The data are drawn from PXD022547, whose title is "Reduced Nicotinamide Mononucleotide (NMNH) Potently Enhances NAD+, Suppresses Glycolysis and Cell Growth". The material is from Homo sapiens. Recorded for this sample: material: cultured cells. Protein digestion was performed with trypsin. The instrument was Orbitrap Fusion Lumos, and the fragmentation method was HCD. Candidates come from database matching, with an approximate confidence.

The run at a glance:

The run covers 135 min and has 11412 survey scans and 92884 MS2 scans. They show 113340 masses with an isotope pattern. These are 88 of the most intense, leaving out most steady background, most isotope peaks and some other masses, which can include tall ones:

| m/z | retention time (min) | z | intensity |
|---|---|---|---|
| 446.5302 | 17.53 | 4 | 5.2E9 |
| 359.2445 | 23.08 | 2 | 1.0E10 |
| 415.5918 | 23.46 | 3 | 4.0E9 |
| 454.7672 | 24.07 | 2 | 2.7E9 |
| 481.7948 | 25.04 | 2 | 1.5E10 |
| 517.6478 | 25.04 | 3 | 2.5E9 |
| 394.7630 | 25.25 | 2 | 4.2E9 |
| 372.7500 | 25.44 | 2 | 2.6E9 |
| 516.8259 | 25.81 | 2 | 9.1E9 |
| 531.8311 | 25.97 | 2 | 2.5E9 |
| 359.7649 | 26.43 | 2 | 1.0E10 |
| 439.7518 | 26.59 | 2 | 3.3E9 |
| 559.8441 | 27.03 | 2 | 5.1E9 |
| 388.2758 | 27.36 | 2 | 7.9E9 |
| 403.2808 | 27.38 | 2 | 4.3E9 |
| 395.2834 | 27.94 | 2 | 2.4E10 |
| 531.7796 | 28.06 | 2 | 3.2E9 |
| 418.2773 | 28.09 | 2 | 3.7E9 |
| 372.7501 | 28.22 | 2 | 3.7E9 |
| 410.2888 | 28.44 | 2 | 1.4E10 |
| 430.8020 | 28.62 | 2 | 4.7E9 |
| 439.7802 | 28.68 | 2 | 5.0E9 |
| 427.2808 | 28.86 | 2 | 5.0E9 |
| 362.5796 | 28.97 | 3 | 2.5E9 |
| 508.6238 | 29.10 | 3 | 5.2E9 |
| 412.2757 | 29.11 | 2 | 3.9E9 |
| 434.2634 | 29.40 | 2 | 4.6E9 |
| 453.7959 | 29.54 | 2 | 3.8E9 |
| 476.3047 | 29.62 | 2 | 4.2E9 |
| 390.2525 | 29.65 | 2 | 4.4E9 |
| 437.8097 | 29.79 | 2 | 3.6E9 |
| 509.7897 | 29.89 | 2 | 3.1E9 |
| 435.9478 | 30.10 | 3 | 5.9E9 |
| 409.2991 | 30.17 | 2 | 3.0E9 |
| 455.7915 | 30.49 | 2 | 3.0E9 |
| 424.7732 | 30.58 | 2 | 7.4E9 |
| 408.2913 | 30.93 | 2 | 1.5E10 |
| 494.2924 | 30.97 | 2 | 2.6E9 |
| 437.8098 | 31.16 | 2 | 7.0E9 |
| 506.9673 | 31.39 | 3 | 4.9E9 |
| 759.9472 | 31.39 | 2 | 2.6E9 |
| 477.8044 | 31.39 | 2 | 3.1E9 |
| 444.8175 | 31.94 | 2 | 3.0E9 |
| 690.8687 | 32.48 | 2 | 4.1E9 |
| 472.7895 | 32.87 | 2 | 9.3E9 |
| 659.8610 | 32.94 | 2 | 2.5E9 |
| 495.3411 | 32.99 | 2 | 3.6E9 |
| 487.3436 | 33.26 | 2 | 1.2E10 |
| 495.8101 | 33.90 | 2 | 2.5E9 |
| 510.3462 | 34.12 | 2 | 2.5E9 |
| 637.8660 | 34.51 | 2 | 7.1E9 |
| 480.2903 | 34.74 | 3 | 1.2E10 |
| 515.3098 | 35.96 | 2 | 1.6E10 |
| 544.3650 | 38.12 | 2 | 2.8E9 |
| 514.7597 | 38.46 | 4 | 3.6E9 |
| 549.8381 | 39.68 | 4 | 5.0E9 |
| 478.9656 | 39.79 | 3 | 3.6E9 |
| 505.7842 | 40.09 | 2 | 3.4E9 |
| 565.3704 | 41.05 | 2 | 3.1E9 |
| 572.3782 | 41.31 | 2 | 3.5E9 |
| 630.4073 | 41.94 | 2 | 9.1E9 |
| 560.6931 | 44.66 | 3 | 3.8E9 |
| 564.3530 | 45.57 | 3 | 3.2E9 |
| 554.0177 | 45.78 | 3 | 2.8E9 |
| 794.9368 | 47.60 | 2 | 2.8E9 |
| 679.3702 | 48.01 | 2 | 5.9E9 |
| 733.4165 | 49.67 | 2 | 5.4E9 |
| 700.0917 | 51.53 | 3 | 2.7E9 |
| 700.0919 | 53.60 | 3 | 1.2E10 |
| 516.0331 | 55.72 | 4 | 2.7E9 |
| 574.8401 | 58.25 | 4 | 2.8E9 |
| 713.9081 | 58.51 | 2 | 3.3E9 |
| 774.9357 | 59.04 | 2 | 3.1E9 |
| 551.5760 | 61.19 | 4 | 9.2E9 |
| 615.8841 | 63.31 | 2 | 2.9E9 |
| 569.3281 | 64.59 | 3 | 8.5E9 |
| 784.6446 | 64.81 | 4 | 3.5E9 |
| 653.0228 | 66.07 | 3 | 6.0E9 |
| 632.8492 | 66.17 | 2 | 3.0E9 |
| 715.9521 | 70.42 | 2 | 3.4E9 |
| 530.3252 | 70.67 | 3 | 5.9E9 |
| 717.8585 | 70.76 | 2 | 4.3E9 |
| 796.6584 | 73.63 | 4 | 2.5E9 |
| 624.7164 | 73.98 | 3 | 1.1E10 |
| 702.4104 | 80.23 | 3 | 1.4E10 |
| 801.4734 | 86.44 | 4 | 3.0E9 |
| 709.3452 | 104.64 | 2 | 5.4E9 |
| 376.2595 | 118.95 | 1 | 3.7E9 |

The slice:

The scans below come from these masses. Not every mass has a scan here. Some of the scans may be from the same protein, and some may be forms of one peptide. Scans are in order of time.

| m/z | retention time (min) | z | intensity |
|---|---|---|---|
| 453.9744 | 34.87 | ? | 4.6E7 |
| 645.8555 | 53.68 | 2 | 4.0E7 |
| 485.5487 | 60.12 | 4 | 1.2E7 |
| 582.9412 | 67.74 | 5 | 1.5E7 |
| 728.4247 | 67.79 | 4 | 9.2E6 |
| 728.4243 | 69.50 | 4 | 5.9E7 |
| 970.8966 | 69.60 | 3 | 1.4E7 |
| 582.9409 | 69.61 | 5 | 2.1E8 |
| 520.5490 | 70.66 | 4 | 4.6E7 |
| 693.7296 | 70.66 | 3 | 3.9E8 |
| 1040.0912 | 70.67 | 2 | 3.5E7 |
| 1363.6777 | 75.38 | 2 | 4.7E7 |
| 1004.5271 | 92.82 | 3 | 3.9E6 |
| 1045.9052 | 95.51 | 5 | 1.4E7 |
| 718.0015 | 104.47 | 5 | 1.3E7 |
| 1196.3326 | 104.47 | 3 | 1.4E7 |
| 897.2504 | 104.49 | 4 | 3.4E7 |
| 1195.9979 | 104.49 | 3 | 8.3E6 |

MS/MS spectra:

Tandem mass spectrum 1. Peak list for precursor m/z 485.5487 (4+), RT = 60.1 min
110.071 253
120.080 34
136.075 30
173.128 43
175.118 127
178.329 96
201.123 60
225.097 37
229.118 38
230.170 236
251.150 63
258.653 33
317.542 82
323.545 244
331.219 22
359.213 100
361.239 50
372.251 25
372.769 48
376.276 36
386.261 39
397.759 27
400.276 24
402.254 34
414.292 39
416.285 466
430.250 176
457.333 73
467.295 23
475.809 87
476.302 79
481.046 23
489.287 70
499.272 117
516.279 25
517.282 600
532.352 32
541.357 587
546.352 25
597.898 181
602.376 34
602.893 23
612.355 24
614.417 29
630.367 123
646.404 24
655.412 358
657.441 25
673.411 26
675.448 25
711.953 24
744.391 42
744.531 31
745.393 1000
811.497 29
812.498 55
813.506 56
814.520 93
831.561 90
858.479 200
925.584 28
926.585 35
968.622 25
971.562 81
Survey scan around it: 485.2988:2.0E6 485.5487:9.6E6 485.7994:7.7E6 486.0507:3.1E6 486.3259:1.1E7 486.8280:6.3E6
ID: [+229.1629]-EASIDILHSIVK[+229.1629]R
ID confidence: 99%
Source protein: 26S proteasome non-ATPase regulatory subunit 11 (PSMD11, O00231)
Assignments: 745.393 [b5] | 517.282 [b3] | 541.357 [y7(2+)] | 416.285 [y5(2+)] | 655.412 [y9(2+)] | 110.071 [imm(H)] | 323.545 [y6(3+)] | 230.170 [whole tag] | 858.479 [b6] | 597.898 [y8(2+)] | 430.250 [b2] | 175.118 [y1] | 630.367 [b4] | 499.272 [b3-H2O] | 359.213 [b1] | 831.561 [y5] | 475.809 [y6-H2O(2+)] | 971.562 [b7] | 476.302 [y6-NH3(2+)] | 457.333 [internal-VK[+229.1629]] | 489.287 [a3] | 251.150 [internal-LH] | 201.123 [internal-SI] | 361.239 [y7(3+)] | 372.769 [y4(2+)] | 173.128 [internal-SI-CO] | 229.118 [internal-ID] | 225.097 [internal-HS] | 402.254 [a2] | 602.376 [a4] | 532.352 [y7-H2O(2+)] | 744.531 [y4] | 614.417 [y3-NH3] | 968.622 [y6] | 612.355 [b4-H2O] | 646.404 [y9-H2O(2+)] | 711.953 [y10(2+)] | 481.046 [precursor-H2O(4+)] | 331.219 [a1]

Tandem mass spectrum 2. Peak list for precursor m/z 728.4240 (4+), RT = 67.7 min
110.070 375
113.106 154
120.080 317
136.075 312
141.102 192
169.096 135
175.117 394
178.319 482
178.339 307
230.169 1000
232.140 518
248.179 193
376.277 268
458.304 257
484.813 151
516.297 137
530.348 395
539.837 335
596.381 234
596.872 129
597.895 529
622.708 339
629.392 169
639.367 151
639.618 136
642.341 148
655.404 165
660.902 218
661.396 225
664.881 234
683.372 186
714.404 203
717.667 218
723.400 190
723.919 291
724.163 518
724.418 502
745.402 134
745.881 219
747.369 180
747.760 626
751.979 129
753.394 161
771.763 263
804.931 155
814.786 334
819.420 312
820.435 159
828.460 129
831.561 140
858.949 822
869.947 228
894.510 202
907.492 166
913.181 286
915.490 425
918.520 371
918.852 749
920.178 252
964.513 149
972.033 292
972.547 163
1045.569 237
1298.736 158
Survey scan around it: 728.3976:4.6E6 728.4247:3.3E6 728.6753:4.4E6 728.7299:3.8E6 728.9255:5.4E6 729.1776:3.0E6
Relative to scan 1, the neutral mass is about 971.50 Da heavier. Recurring here: that scan's y1, y5, y8(2+) and y9(2+).
ID: [+229.1629]-AQSLLSTDREASIDILHSIVK[+229.1629]R
ID confidence: 90%
Source protein: 26S proteasome non-ATPase regulatory subunit 11 (PSMD11, O00231)
Assignments: 230.169 [whole tag] | 858.949 [b14(2+)] | 597.895 [y8(2+)] | 724.163 [precursor-NH3(4+)] | 724.418 [precursor-NH3(4+) iso1] | 915.490 [b15(2+)] | 175.117 [y1] | 110.070 [imm(H)] | 622.708 [y14(3+)] | 972.033 [b16(2+)] | 723.919 [precursor-H2O(4+)] | 1045.569 [b8] | 655.404 [y9(2+)] | 484.813 [y6(2+)] | 831.561 [y5] | 516.297 [b3]

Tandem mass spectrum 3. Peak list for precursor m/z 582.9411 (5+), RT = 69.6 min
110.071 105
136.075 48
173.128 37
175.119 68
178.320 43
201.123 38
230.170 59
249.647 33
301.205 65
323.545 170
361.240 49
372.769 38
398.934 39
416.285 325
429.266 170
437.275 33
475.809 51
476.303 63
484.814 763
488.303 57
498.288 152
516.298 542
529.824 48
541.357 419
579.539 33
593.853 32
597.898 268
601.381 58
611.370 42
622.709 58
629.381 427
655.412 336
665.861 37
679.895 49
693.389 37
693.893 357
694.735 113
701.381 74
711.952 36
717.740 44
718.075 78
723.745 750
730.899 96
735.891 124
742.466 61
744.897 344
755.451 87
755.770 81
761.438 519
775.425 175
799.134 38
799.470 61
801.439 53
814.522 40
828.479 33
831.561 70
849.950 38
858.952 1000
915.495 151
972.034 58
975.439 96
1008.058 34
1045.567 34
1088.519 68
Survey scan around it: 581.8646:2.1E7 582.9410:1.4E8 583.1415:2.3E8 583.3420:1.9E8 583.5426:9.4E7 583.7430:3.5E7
The same neutral mass as scan 2, at another charge, but 2 min later. The peaks in common include scan 2's b15(2+), b16(2+), y1, y5, y6(2+), y8(2+), y9(2+) and y14(3+).
ID: [+229.1629]-AQSLLSTDREASIDILHSIVK[+229.1629]R
ID confidence: 99%
Source protein: 26S proteasome non-ATPase regulatory subunit 11 (PSMD11, O00231)
Assignments: 858.952 [b14(2+)] | 484.814 [y6(2+)] | 723.745 [y17(3+)] | 516.298 [b3] | 761.438 [y18(3+)] | 629.381 [b4] | 541.357 [y7(2+)] | 744.897 [b12(2+)] | 655.412 [y9(2+)] | 416.285 [y5(2+)] | 597.898 [y8(2+)] | 323.545 [y6(3+)] | 429.266 [b2] | 498.288 [b3-H2O] | 915.495 [b15(2+)] | 735.891 [b12-H2O(2+)] | 694.735 [y16(3+)] | 110.071 [imm(H)] | 701.381 [b11(2+)] | 831.561 [y5] | 175.119 [y1] | 301.205 [b1] | 476.303 [y6-NH3(2+)] | 742.466 [b5] | 799.470 [y19(3+) iso1] | 230.170 [whole tag] | 622.709 [y14(3+)] | 972.034 [b16(2+)] | 488.303 [a3] | 801.439 [b13(2+)] | 475.809 [y6-H2O(2+)] | 361.240 [y7(3+)] | 611.370 [b4-H2O] | 398.934 [y8(3+)] | 201.123 [internal-SL] | 372.769 [y4(2+)] | 799.134 [y19(3+)] | 849.950 [b14-H2O(2+)] | 173.128 [internal-SL-CO] | 665.861 [b10(2+)] | 711.952 [y10(2+)] | 1045.567 [b8] | 579.539 [precursor-NH3(5+)] | 437.275 [y9(3+)]

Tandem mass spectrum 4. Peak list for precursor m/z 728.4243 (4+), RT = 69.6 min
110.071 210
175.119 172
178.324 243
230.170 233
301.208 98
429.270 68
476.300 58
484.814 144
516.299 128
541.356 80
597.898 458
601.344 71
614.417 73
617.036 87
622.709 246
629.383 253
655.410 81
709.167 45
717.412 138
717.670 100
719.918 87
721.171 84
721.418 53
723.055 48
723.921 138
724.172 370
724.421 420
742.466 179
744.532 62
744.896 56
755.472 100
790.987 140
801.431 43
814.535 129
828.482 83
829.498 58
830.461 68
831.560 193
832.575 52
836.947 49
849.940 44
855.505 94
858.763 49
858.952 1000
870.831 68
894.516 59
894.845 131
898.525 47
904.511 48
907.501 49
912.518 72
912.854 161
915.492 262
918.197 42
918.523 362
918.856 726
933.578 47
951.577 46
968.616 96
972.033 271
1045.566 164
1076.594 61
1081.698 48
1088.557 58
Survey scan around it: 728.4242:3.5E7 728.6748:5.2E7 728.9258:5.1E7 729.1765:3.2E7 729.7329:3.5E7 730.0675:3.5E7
Same neutral mass as scan 3, in a different charge state and at about the same time. Recurring here: that scan's b16(2+), y1, y5, y6(2+), y7(2+), y8(2+), y9(2+) and y14(3+).
ID: [+229.1629]-AQSLLSTDREASIDILHSIVK[+229.1629]R
ID confidence: 99%
Source protein: 26S proteasome non-ATPase regulatory subunit 11 (PSMD11, O00231)
Assignments: 858.952 [b14(2+)] | 597.898 [y8(2+)] | 724.421 [precursor-NH3(4+) iso1] | 724.172 [precursor-NH3(4+)] | 972.033 [b16(2+)] | 915.492 [b15(2+)] | 629.383 [b4] | 622.709 [y14(3+)] | 230.170 [whole tag] | 110.071 [imm(H)] | 831.560 [y5] | 742.466 [b5] | 175.119 [y1] | 1045.566 [b8] | 912.854 [b21(3+)] | 484.814 [y6(2+)] | 790.987 [y12(2+)] | 723.921 [precursor-H2O(4+)] | 814.535 [y5-NH3] | 516.299 [b3] | 755.472 [y11(2+)] | 301.208 [b1] | 968.616 [y6] | 855.505 [y13(2+)] | 655.410 [y9(2+)] | 541.356 [y7(2+)] | 614.417 [y3-NH3] | 601.344 [b9(2+)] | 870.831 [y21(3+)] | 429.270 [b2] | 744.532 [y4] | 1076.594 [y17-NH3(2+)] | 829.498 [b6] | 476.300 [y6-NH3(2+)] | 744.896 [b12(2+)] | 1081.698 [y7] | 723.055 [b18(3+)] | 849.940 [b14-H2O(2+)] | 801.431 [b13(2+)]

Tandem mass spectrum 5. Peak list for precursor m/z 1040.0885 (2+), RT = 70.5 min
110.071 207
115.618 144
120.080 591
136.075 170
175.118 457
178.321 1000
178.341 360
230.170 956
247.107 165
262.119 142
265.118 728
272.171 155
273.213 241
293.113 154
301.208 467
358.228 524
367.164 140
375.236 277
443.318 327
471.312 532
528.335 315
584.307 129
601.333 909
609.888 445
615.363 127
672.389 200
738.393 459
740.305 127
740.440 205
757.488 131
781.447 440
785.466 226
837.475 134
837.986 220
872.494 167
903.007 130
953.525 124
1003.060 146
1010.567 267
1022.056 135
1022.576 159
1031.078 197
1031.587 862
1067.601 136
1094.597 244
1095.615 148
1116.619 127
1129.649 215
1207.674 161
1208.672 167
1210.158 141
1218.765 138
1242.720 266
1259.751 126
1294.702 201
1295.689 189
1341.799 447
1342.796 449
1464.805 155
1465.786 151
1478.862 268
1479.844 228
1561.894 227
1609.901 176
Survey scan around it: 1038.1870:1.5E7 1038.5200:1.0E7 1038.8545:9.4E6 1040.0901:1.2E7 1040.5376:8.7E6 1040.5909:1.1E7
ID: [+229.1629]-AGLGSGLSLSGLVHPELSR
ID confidence: 99%
Source protein: Very long-chain specific acyl-CoA dehydrogenase, mitochondrial (ACADVL, P49748)
Assignments: 230.170 [whole tag] | 601.333 [y5] | 1031.587 [precursor-NH3(2+)] | 471.312 [b3] | 358.228 [b2] | 301.208 [b1] | 738.393 [y6] | 175.118 [y1] | 1342.796 [b13 iso1] | 1341.799 [b13] | 443.318 [a3] | 528.335 [b4] | 375.236 [y3] | 1478.862 [b14] | 1242.720 [b12] | 1094.597 [y10] | 273.213 [a1] | 785.466 [b7] | 1129.649 [b11] | 110.071 [imm(H)] | 1294.702 [y12] | 672.389 [b6] | 1031.078 [precursor-H2O(2+)] | 872.494 [b8] | 1208.672 [y11 iso1] | 1207.674 [y11] | 1464.805 [y14] | 584.307 [y5-NH3] | 615.363 [b5]

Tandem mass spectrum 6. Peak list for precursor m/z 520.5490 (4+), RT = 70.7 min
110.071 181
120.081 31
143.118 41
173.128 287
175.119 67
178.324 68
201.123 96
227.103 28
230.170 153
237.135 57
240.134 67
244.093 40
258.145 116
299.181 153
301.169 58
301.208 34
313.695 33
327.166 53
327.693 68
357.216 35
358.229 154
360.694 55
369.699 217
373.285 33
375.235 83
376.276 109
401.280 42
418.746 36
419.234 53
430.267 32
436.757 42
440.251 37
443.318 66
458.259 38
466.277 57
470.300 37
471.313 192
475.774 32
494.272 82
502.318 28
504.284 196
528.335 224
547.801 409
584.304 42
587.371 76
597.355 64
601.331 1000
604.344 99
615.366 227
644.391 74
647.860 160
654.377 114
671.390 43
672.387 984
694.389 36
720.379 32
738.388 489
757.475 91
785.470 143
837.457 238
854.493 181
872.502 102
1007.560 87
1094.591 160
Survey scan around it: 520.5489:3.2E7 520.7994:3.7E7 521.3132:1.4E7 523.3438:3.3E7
Same neutral mass as scan 5, at another charge and at about the same time. Shared peaks include that scan's b6, b7, b8, y1, y3, y5, y6 and y10.
ID: [+229.1629]-AGLGSGLSLSGLVHPELSR
ID confidence: 99%
Source protein: Very long-chain specific acyl-CoA dehydrogenase, mitochondrial (ACADVL, P49748)
Assignments: 601.331 [y5] | 672.387 [b6] | 738.388 [y6] | 547.801 [y10(2+)] | 173.128 [internal-LS-CO] | 837.457 [y7] | 615.366 [b5] | 528.335 [b4] | 369.699 [y6(2+)] | 471.313 [b3] | 854.493 [b8-H2O] | 110.071 [imm(H)] | 1094.591 [y10] | 647.860 [y12(2+)] | 358.229 [b2] | 230.170 [whole tag] | 785.470 [b7] | 258.145 [internal-LGS] | 654.377 [b6-H2O] | 872.502 [b8] | 604.344 [y11(2+)] | 201.123 [internal-LS] | 757.475 [a7] | 1007.560 [y9] | 375.235 [y3] | 587.371 [a5] | 644.391 [a6] | 175.119 [y1] | 240.134 [internal-LGS-H2O] | 443.318 [a3] | 597.355 [b5-H2O] | 301.169 [y5(2+)] | 237.135 [internal-VH] | 360.694 [y6-H2O(2+)] | 419.234 [y7(2+)] | 584.304 [y5-NH3] | 357.216 [internal-SGLV] | 301.208 [b1] | 475.774 [y8(2+)] | 720.379 [y6-H2O] | 227.103 [internal-PE]

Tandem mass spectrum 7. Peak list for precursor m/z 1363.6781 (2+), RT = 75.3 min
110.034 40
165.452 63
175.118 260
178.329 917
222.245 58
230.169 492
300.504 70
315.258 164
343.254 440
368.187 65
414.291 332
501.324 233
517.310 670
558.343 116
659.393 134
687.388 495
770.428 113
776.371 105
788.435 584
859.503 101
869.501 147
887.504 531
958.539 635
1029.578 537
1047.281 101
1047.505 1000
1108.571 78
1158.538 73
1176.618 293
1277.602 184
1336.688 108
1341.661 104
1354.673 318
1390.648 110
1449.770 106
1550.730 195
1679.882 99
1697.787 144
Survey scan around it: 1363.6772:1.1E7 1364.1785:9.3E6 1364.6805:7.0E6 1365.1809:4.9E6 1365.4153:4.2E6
ID: [+229.1629]-LASGETVAAFC[+57.0215]LTEPSSGSDAASIR
ID confidence: 99%
Source protein: Very long-chain specific acyl-CoA dehydrogenase, mitochondrial (ACADVL, P49748)
Assignments: 1047.505 [y11] | 517.310 [y5] | 958.539 [b8] | 788.435 [b6] | 1029.578 [b9] | 887.504 [b7] | 687.388 [b5] | 230.169 [whole tag] | 343.254 [b1] | 414.291 [b2] | 1354.673 [precursor-H2O(2+)] | 175.118 [y1] | 501.324 [b3] | 1550.730 [y15] | 1277.602 [y13] | 315.258 [a1] | 869.501 [b7-H2O] | 1697.787 [y16] | 659.393 [a5] | 558.343 [b4] | 770.428 [b6-H2O] | 1336.688 [b11] | 1449.770 [b12] | 859.503 [a7] | 1158.538 [y12-H2O]

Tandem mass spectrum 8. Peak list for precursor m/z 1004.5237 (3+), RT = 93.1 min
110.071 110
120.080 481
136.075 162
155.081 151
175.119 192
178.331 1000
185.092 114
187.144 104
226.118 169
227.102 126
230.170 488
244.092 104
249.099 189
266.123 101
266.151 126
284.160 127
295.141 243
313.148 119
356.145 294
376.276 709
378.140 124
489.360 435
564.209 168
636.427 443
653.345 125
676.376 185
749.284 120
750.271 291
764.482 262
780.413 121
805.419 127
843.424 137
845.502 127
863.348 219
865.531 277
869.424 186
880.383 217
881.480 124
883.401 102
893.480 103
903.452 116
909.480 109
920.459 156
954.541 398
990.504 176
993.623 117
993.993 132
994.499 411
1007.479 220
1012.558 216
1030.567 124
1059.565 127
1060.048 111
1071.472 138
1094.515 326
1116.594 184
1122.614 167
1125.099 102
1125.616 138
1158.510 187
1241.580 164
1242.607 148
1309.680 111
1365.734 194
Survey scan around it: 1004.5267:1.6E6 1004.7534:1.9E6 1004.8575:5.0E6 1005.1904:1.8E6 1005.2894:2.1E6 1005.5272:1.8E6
ID: GQLTTDQVFPYPSVLNEEQTQFLK[+229.1629]
ID confidence: 90%
Source protein: Very long-chain specific acyl-CoA dehydrogenase, mitochondrial (ACADVL, P49748)
Assignments: 376.276 [y1] | 230.170 [whole tag] | 120.080 [imm(F)] | 636.427 [y3] | 489.360 [y2] | 865.531 [y5] | 764.482 [y4] | 1365.734 [y9] | 990.504 [b9] | 1122.614 [y7] | 136.075 [imm(Y)] | 1125.616 [y17-H2O(2+)] | 843.424 [b8] | 284.160 [internal-PSV] | 266.151 [internal-PSV-H2O] | 881.480 [y13(2+)]

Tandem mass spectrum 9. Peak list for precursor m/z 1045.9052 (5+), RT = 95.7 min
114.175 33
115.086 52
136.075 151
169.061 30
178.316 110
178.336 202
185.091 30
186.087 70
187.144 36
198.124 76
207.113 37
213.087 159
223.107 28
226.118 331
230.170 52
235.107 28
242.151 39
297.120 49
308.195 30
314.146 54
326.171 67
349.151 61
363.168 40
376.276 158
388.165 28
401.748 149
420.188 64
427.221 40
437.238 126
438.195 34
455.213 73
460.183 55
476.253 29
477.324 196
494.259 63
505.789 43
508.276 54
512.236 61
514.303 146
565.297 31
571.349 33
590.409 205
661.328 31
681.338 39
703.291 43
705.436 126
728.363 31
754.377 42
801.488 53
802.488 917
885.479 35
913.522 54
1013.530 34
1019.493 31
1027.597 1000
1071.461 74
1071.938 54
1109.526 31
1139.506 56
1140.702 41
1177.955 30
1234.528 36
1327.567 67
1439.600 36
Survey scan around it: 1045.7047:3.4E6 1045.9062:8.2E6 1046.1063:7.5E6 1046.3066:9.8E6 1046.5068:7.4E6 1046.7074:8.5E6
ID: no peptide assigned

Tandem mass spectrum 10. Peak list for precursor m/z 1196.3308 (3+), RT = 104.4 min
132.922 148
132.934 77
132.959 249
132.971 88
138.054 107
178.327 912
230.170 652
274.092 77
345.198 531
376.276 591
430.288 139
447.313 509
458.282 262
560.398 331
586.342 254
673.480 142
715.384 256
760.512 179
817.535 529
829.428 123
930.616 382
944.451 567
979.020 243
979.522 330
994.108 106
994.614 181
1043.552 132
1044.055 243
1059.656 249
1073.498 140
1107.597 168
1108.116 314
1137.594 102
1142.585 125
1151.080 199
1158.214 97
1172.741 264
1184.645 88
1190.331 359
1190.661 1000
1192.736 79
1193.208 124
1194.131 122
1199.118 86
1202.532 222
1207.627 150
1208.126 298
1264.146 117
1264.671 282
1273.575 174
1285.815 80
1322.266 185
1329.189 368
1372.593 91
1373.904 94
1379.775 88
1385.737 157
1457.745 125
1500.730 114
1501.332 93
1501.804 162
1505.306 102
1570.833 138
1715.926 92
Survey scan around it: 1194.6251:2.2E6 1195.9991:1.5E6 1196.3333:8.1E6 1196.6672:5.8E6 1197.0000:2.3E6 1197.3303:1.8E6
ID: [+229.1629]-DIQENDEEAVQVK[+229.1629]EQSILELGSLLAK[+229.1629] picked at isotope +1
ID confidence: 40%
Other possibilities: [+229.1629]-DIQENDEEAVQVK[+229.1629]EQ[+0.9840]SILELGSLLAK[+229.1629] - 40%; [+229.1629]-DIQENDEEAVQ[+0.9840]VK[+229.1629]EQSILELGSLLAK[+229.1629] - 5%
Source protein: 26S proteasome non-ATPase regulatory subunit 11 (PSMD11, O00231)
Assignments (first sequence): 1190.661 [precursor-NH3(3+) iso1] | 230.170 [whole tag] | 376.276 [y1] | 944.451 [b6] | 345.198 [b1] | 817.535 [y6] | 447.313 [y2] | 930.616 [y7] | 1190.331 [precursor-NH3(3+)] | 560.398 [y3] | 979.522 [b13(2+) iso1] | 1208.126 [b17(2+) iso1] | 1172.741 [y9] | 458.282 [b2] | 715.384 [b4] | 586.342 [b3] | 1059.656 [y8] | 979.020 [b13(2+)] | 1044.055 [b14(2+) iso1] | 1202.532 [b8] | 1151.080 [b16(2+)] | 994.614 [y14(2+) iso1] | 760.512 [y5] | 1273.575 [b9] | 1207.627 [b17(2+)] | 673.480 [y4] | 1073.498 [b7] | 430.288 [a2] | 1043.552 [b14(2+)] | 1142.585 [b16-NH3(2+)] | 829.428 [b5] | 994.108 [y14(2+)] | 1505.306 [b23-NH3(2+)] | 1199.118 [b17-NH3(2+)] | 1285.815 [y10] | 1192.736 [y18(2+)]

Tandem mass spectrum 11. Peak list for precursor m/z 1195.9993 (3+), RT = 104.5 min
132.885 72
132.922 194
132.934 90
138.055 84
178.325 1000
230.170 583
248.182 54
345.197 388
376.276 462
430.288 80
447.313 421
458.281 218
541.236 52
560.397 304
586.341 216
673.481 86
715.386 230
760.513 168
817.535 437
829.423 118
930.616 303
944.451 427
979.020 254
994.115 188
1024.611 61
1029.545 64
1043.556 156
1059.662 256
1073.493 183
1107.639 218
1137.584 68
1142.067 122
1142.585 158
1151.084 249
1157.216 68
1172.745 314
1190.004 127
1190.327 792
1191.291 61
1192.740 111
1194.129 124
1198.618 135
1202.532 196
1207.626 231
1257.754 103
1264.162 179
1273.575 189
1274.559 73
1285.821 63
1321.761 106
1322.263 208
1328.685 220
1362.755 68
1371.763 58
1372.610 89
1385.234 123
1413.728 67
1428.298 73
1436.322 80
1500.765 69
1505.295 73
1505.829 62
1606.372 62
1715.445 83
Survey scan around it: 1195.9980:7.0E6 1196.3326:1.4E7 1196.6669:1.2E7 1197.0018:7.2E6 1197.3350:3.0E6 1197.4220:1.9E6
ID: [+229.1629]-DIQENDEEAVQVK[+229.1629]EQSILELGSLLAK[+229.1629]
ID confidence: 99%
Source protein: 26S proteasome non-ATPase regulatory subunit 11 (PSMD11, O00231)
Assignments: 1190.327 [precursor-NH3(3+)] | 230.170 [whole tag] | 376.276 [y1] | 817.535 [y6] | 944.451 [b6] | 447.313 [y2] | 345.197 [b1] | 1172.745 [y9] | 560.397 [y3] | 930.616 [y7] | 1059.662 [y8] | 979.020 [b13(2+)] | 1151.084 [b16(2+)] | 1207.626 [b17(2+)] | 715.386 [b4] | 1328.685 [b19(2+)] | 458.281 [b2] | 586.341 [b3] | 1322.263 [y20(2+) iso1] | 1202.532 [b8] | 1273.575 [b9] | 994.115 [y14(2+)] | 1073.493 [b7] | 1264.162 [b18(2+)] | 760.513 [y5] | 1142.585 [b16-NH3(2+)] | 1198.618 [b17-H2O(2+)] | 1190.004 [precursor-H2O(3+)] | 1385.234 [b20(2+)] | 1142.067 [b16-H2O(2+)] | 829.423 [b5] | 1192.740 [y18(2+)] | 1321.761 [y20(2+)] | 673.481 [y4] | 1436.322 [y22(2+)] | 430.288 [a2] | 1505.295 [b23-NH3(2+)] | 1157.216 [y17(2+)] | 1413.728 [b21(2+)] | 1285.821 [y10]

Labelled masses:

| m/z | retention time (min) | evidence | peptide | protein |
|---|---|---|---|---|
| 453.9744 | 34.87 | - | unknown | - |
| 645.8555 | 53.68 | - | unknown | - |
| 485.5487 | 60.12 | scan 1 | [+229.1629]-EASIDILHSIVK[+229.1629]R | PSMD11 |
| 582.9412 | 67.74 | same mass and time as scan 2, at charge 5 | [+229.1629]-AQSLLSTDREASIDILHSIVK[+229.1629]R | PSMD11 |
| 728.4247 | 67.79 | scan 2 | [+229.1629]-AQSLLSTDREASIDILHSIVK[+229.1629]R | PSMD11 |
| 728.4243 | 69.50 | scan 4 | [+229.1629]-AQSLLSTDREASIDILHSIVK[+229.1629]R | PSMD11 |
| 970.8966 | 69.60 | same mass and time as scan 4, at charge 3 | [+229.1629]-AQSLLSTDREASIDILHSIVK[+229.1629]R | PSMD11 |
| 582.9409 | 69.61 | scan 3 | [+229.1629]-AQSLLSTDREASIDILHSIVK[+229.1629]R | PSMD11 |
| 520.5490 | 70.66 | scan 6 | [+229.1629]-AGLGSGLSLSGLVHPELSR | ACADVL |
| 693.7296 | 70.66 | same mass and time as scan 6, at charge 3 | [+229.1629]-AGLGSGLSLSGLVHPELSR | ACADVL |
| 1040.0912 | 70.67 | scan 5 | [+229.1629]-AGLGSGLSLSGLVHPELSR | ACADVL |
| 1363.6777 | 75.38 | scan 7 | [+229.1629]-LASGETVAAFC[+57.0215]LTEPSSGSDAASIR | ACADVL |
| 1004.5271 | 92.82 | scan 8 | GQLTTDQVFPYPSVLNEEQTQFLK[+229.1629] | ACADVL |
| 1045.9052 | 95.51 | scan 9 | unknown | - |
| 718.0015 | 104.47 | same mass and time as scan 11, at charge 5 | [+229.1629]-DIQENDEEAVQVK[+229.1629]EQSILELGSLLAK[+229.1629] | PSMD11 |
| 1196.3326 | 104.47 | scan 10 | [+229.1629]-DIQENDEEAVQVK[+229.1629]EQSILELGSLLAK[+229.1629] picked at isotope +1 (modification uncertain) | PSMD11 |
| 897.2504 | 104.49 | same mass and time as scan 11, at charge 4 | [+229.1629]-DIQENDEEAVQVK[+229.1629]EQSILELGSLLAK[+229.1629] | PSMD11 |
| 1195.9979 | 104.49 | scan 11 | [+229.1629]-DIQENDEEAVQVK[+229.1629]EQSILELGSLLAK[+229.1629] | PSMD11 |

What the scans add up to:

- Scans 1, 2, 3, 4, 10 and 11: 3 peptides of 26S proteasome non-ATPase regulatory subunit 11 (PSMD11, O00231). These scans cover residues 12-59 of its 422 residues.
- Scans 5, 6, 7 and 8: 3 peptides of Very long-chain specific acyl-CoA dehydrogenase, mitochondrial (ACADVL, P49748). These scans cover residues 80-103, 205-229 and 513-531 of its 655 residues.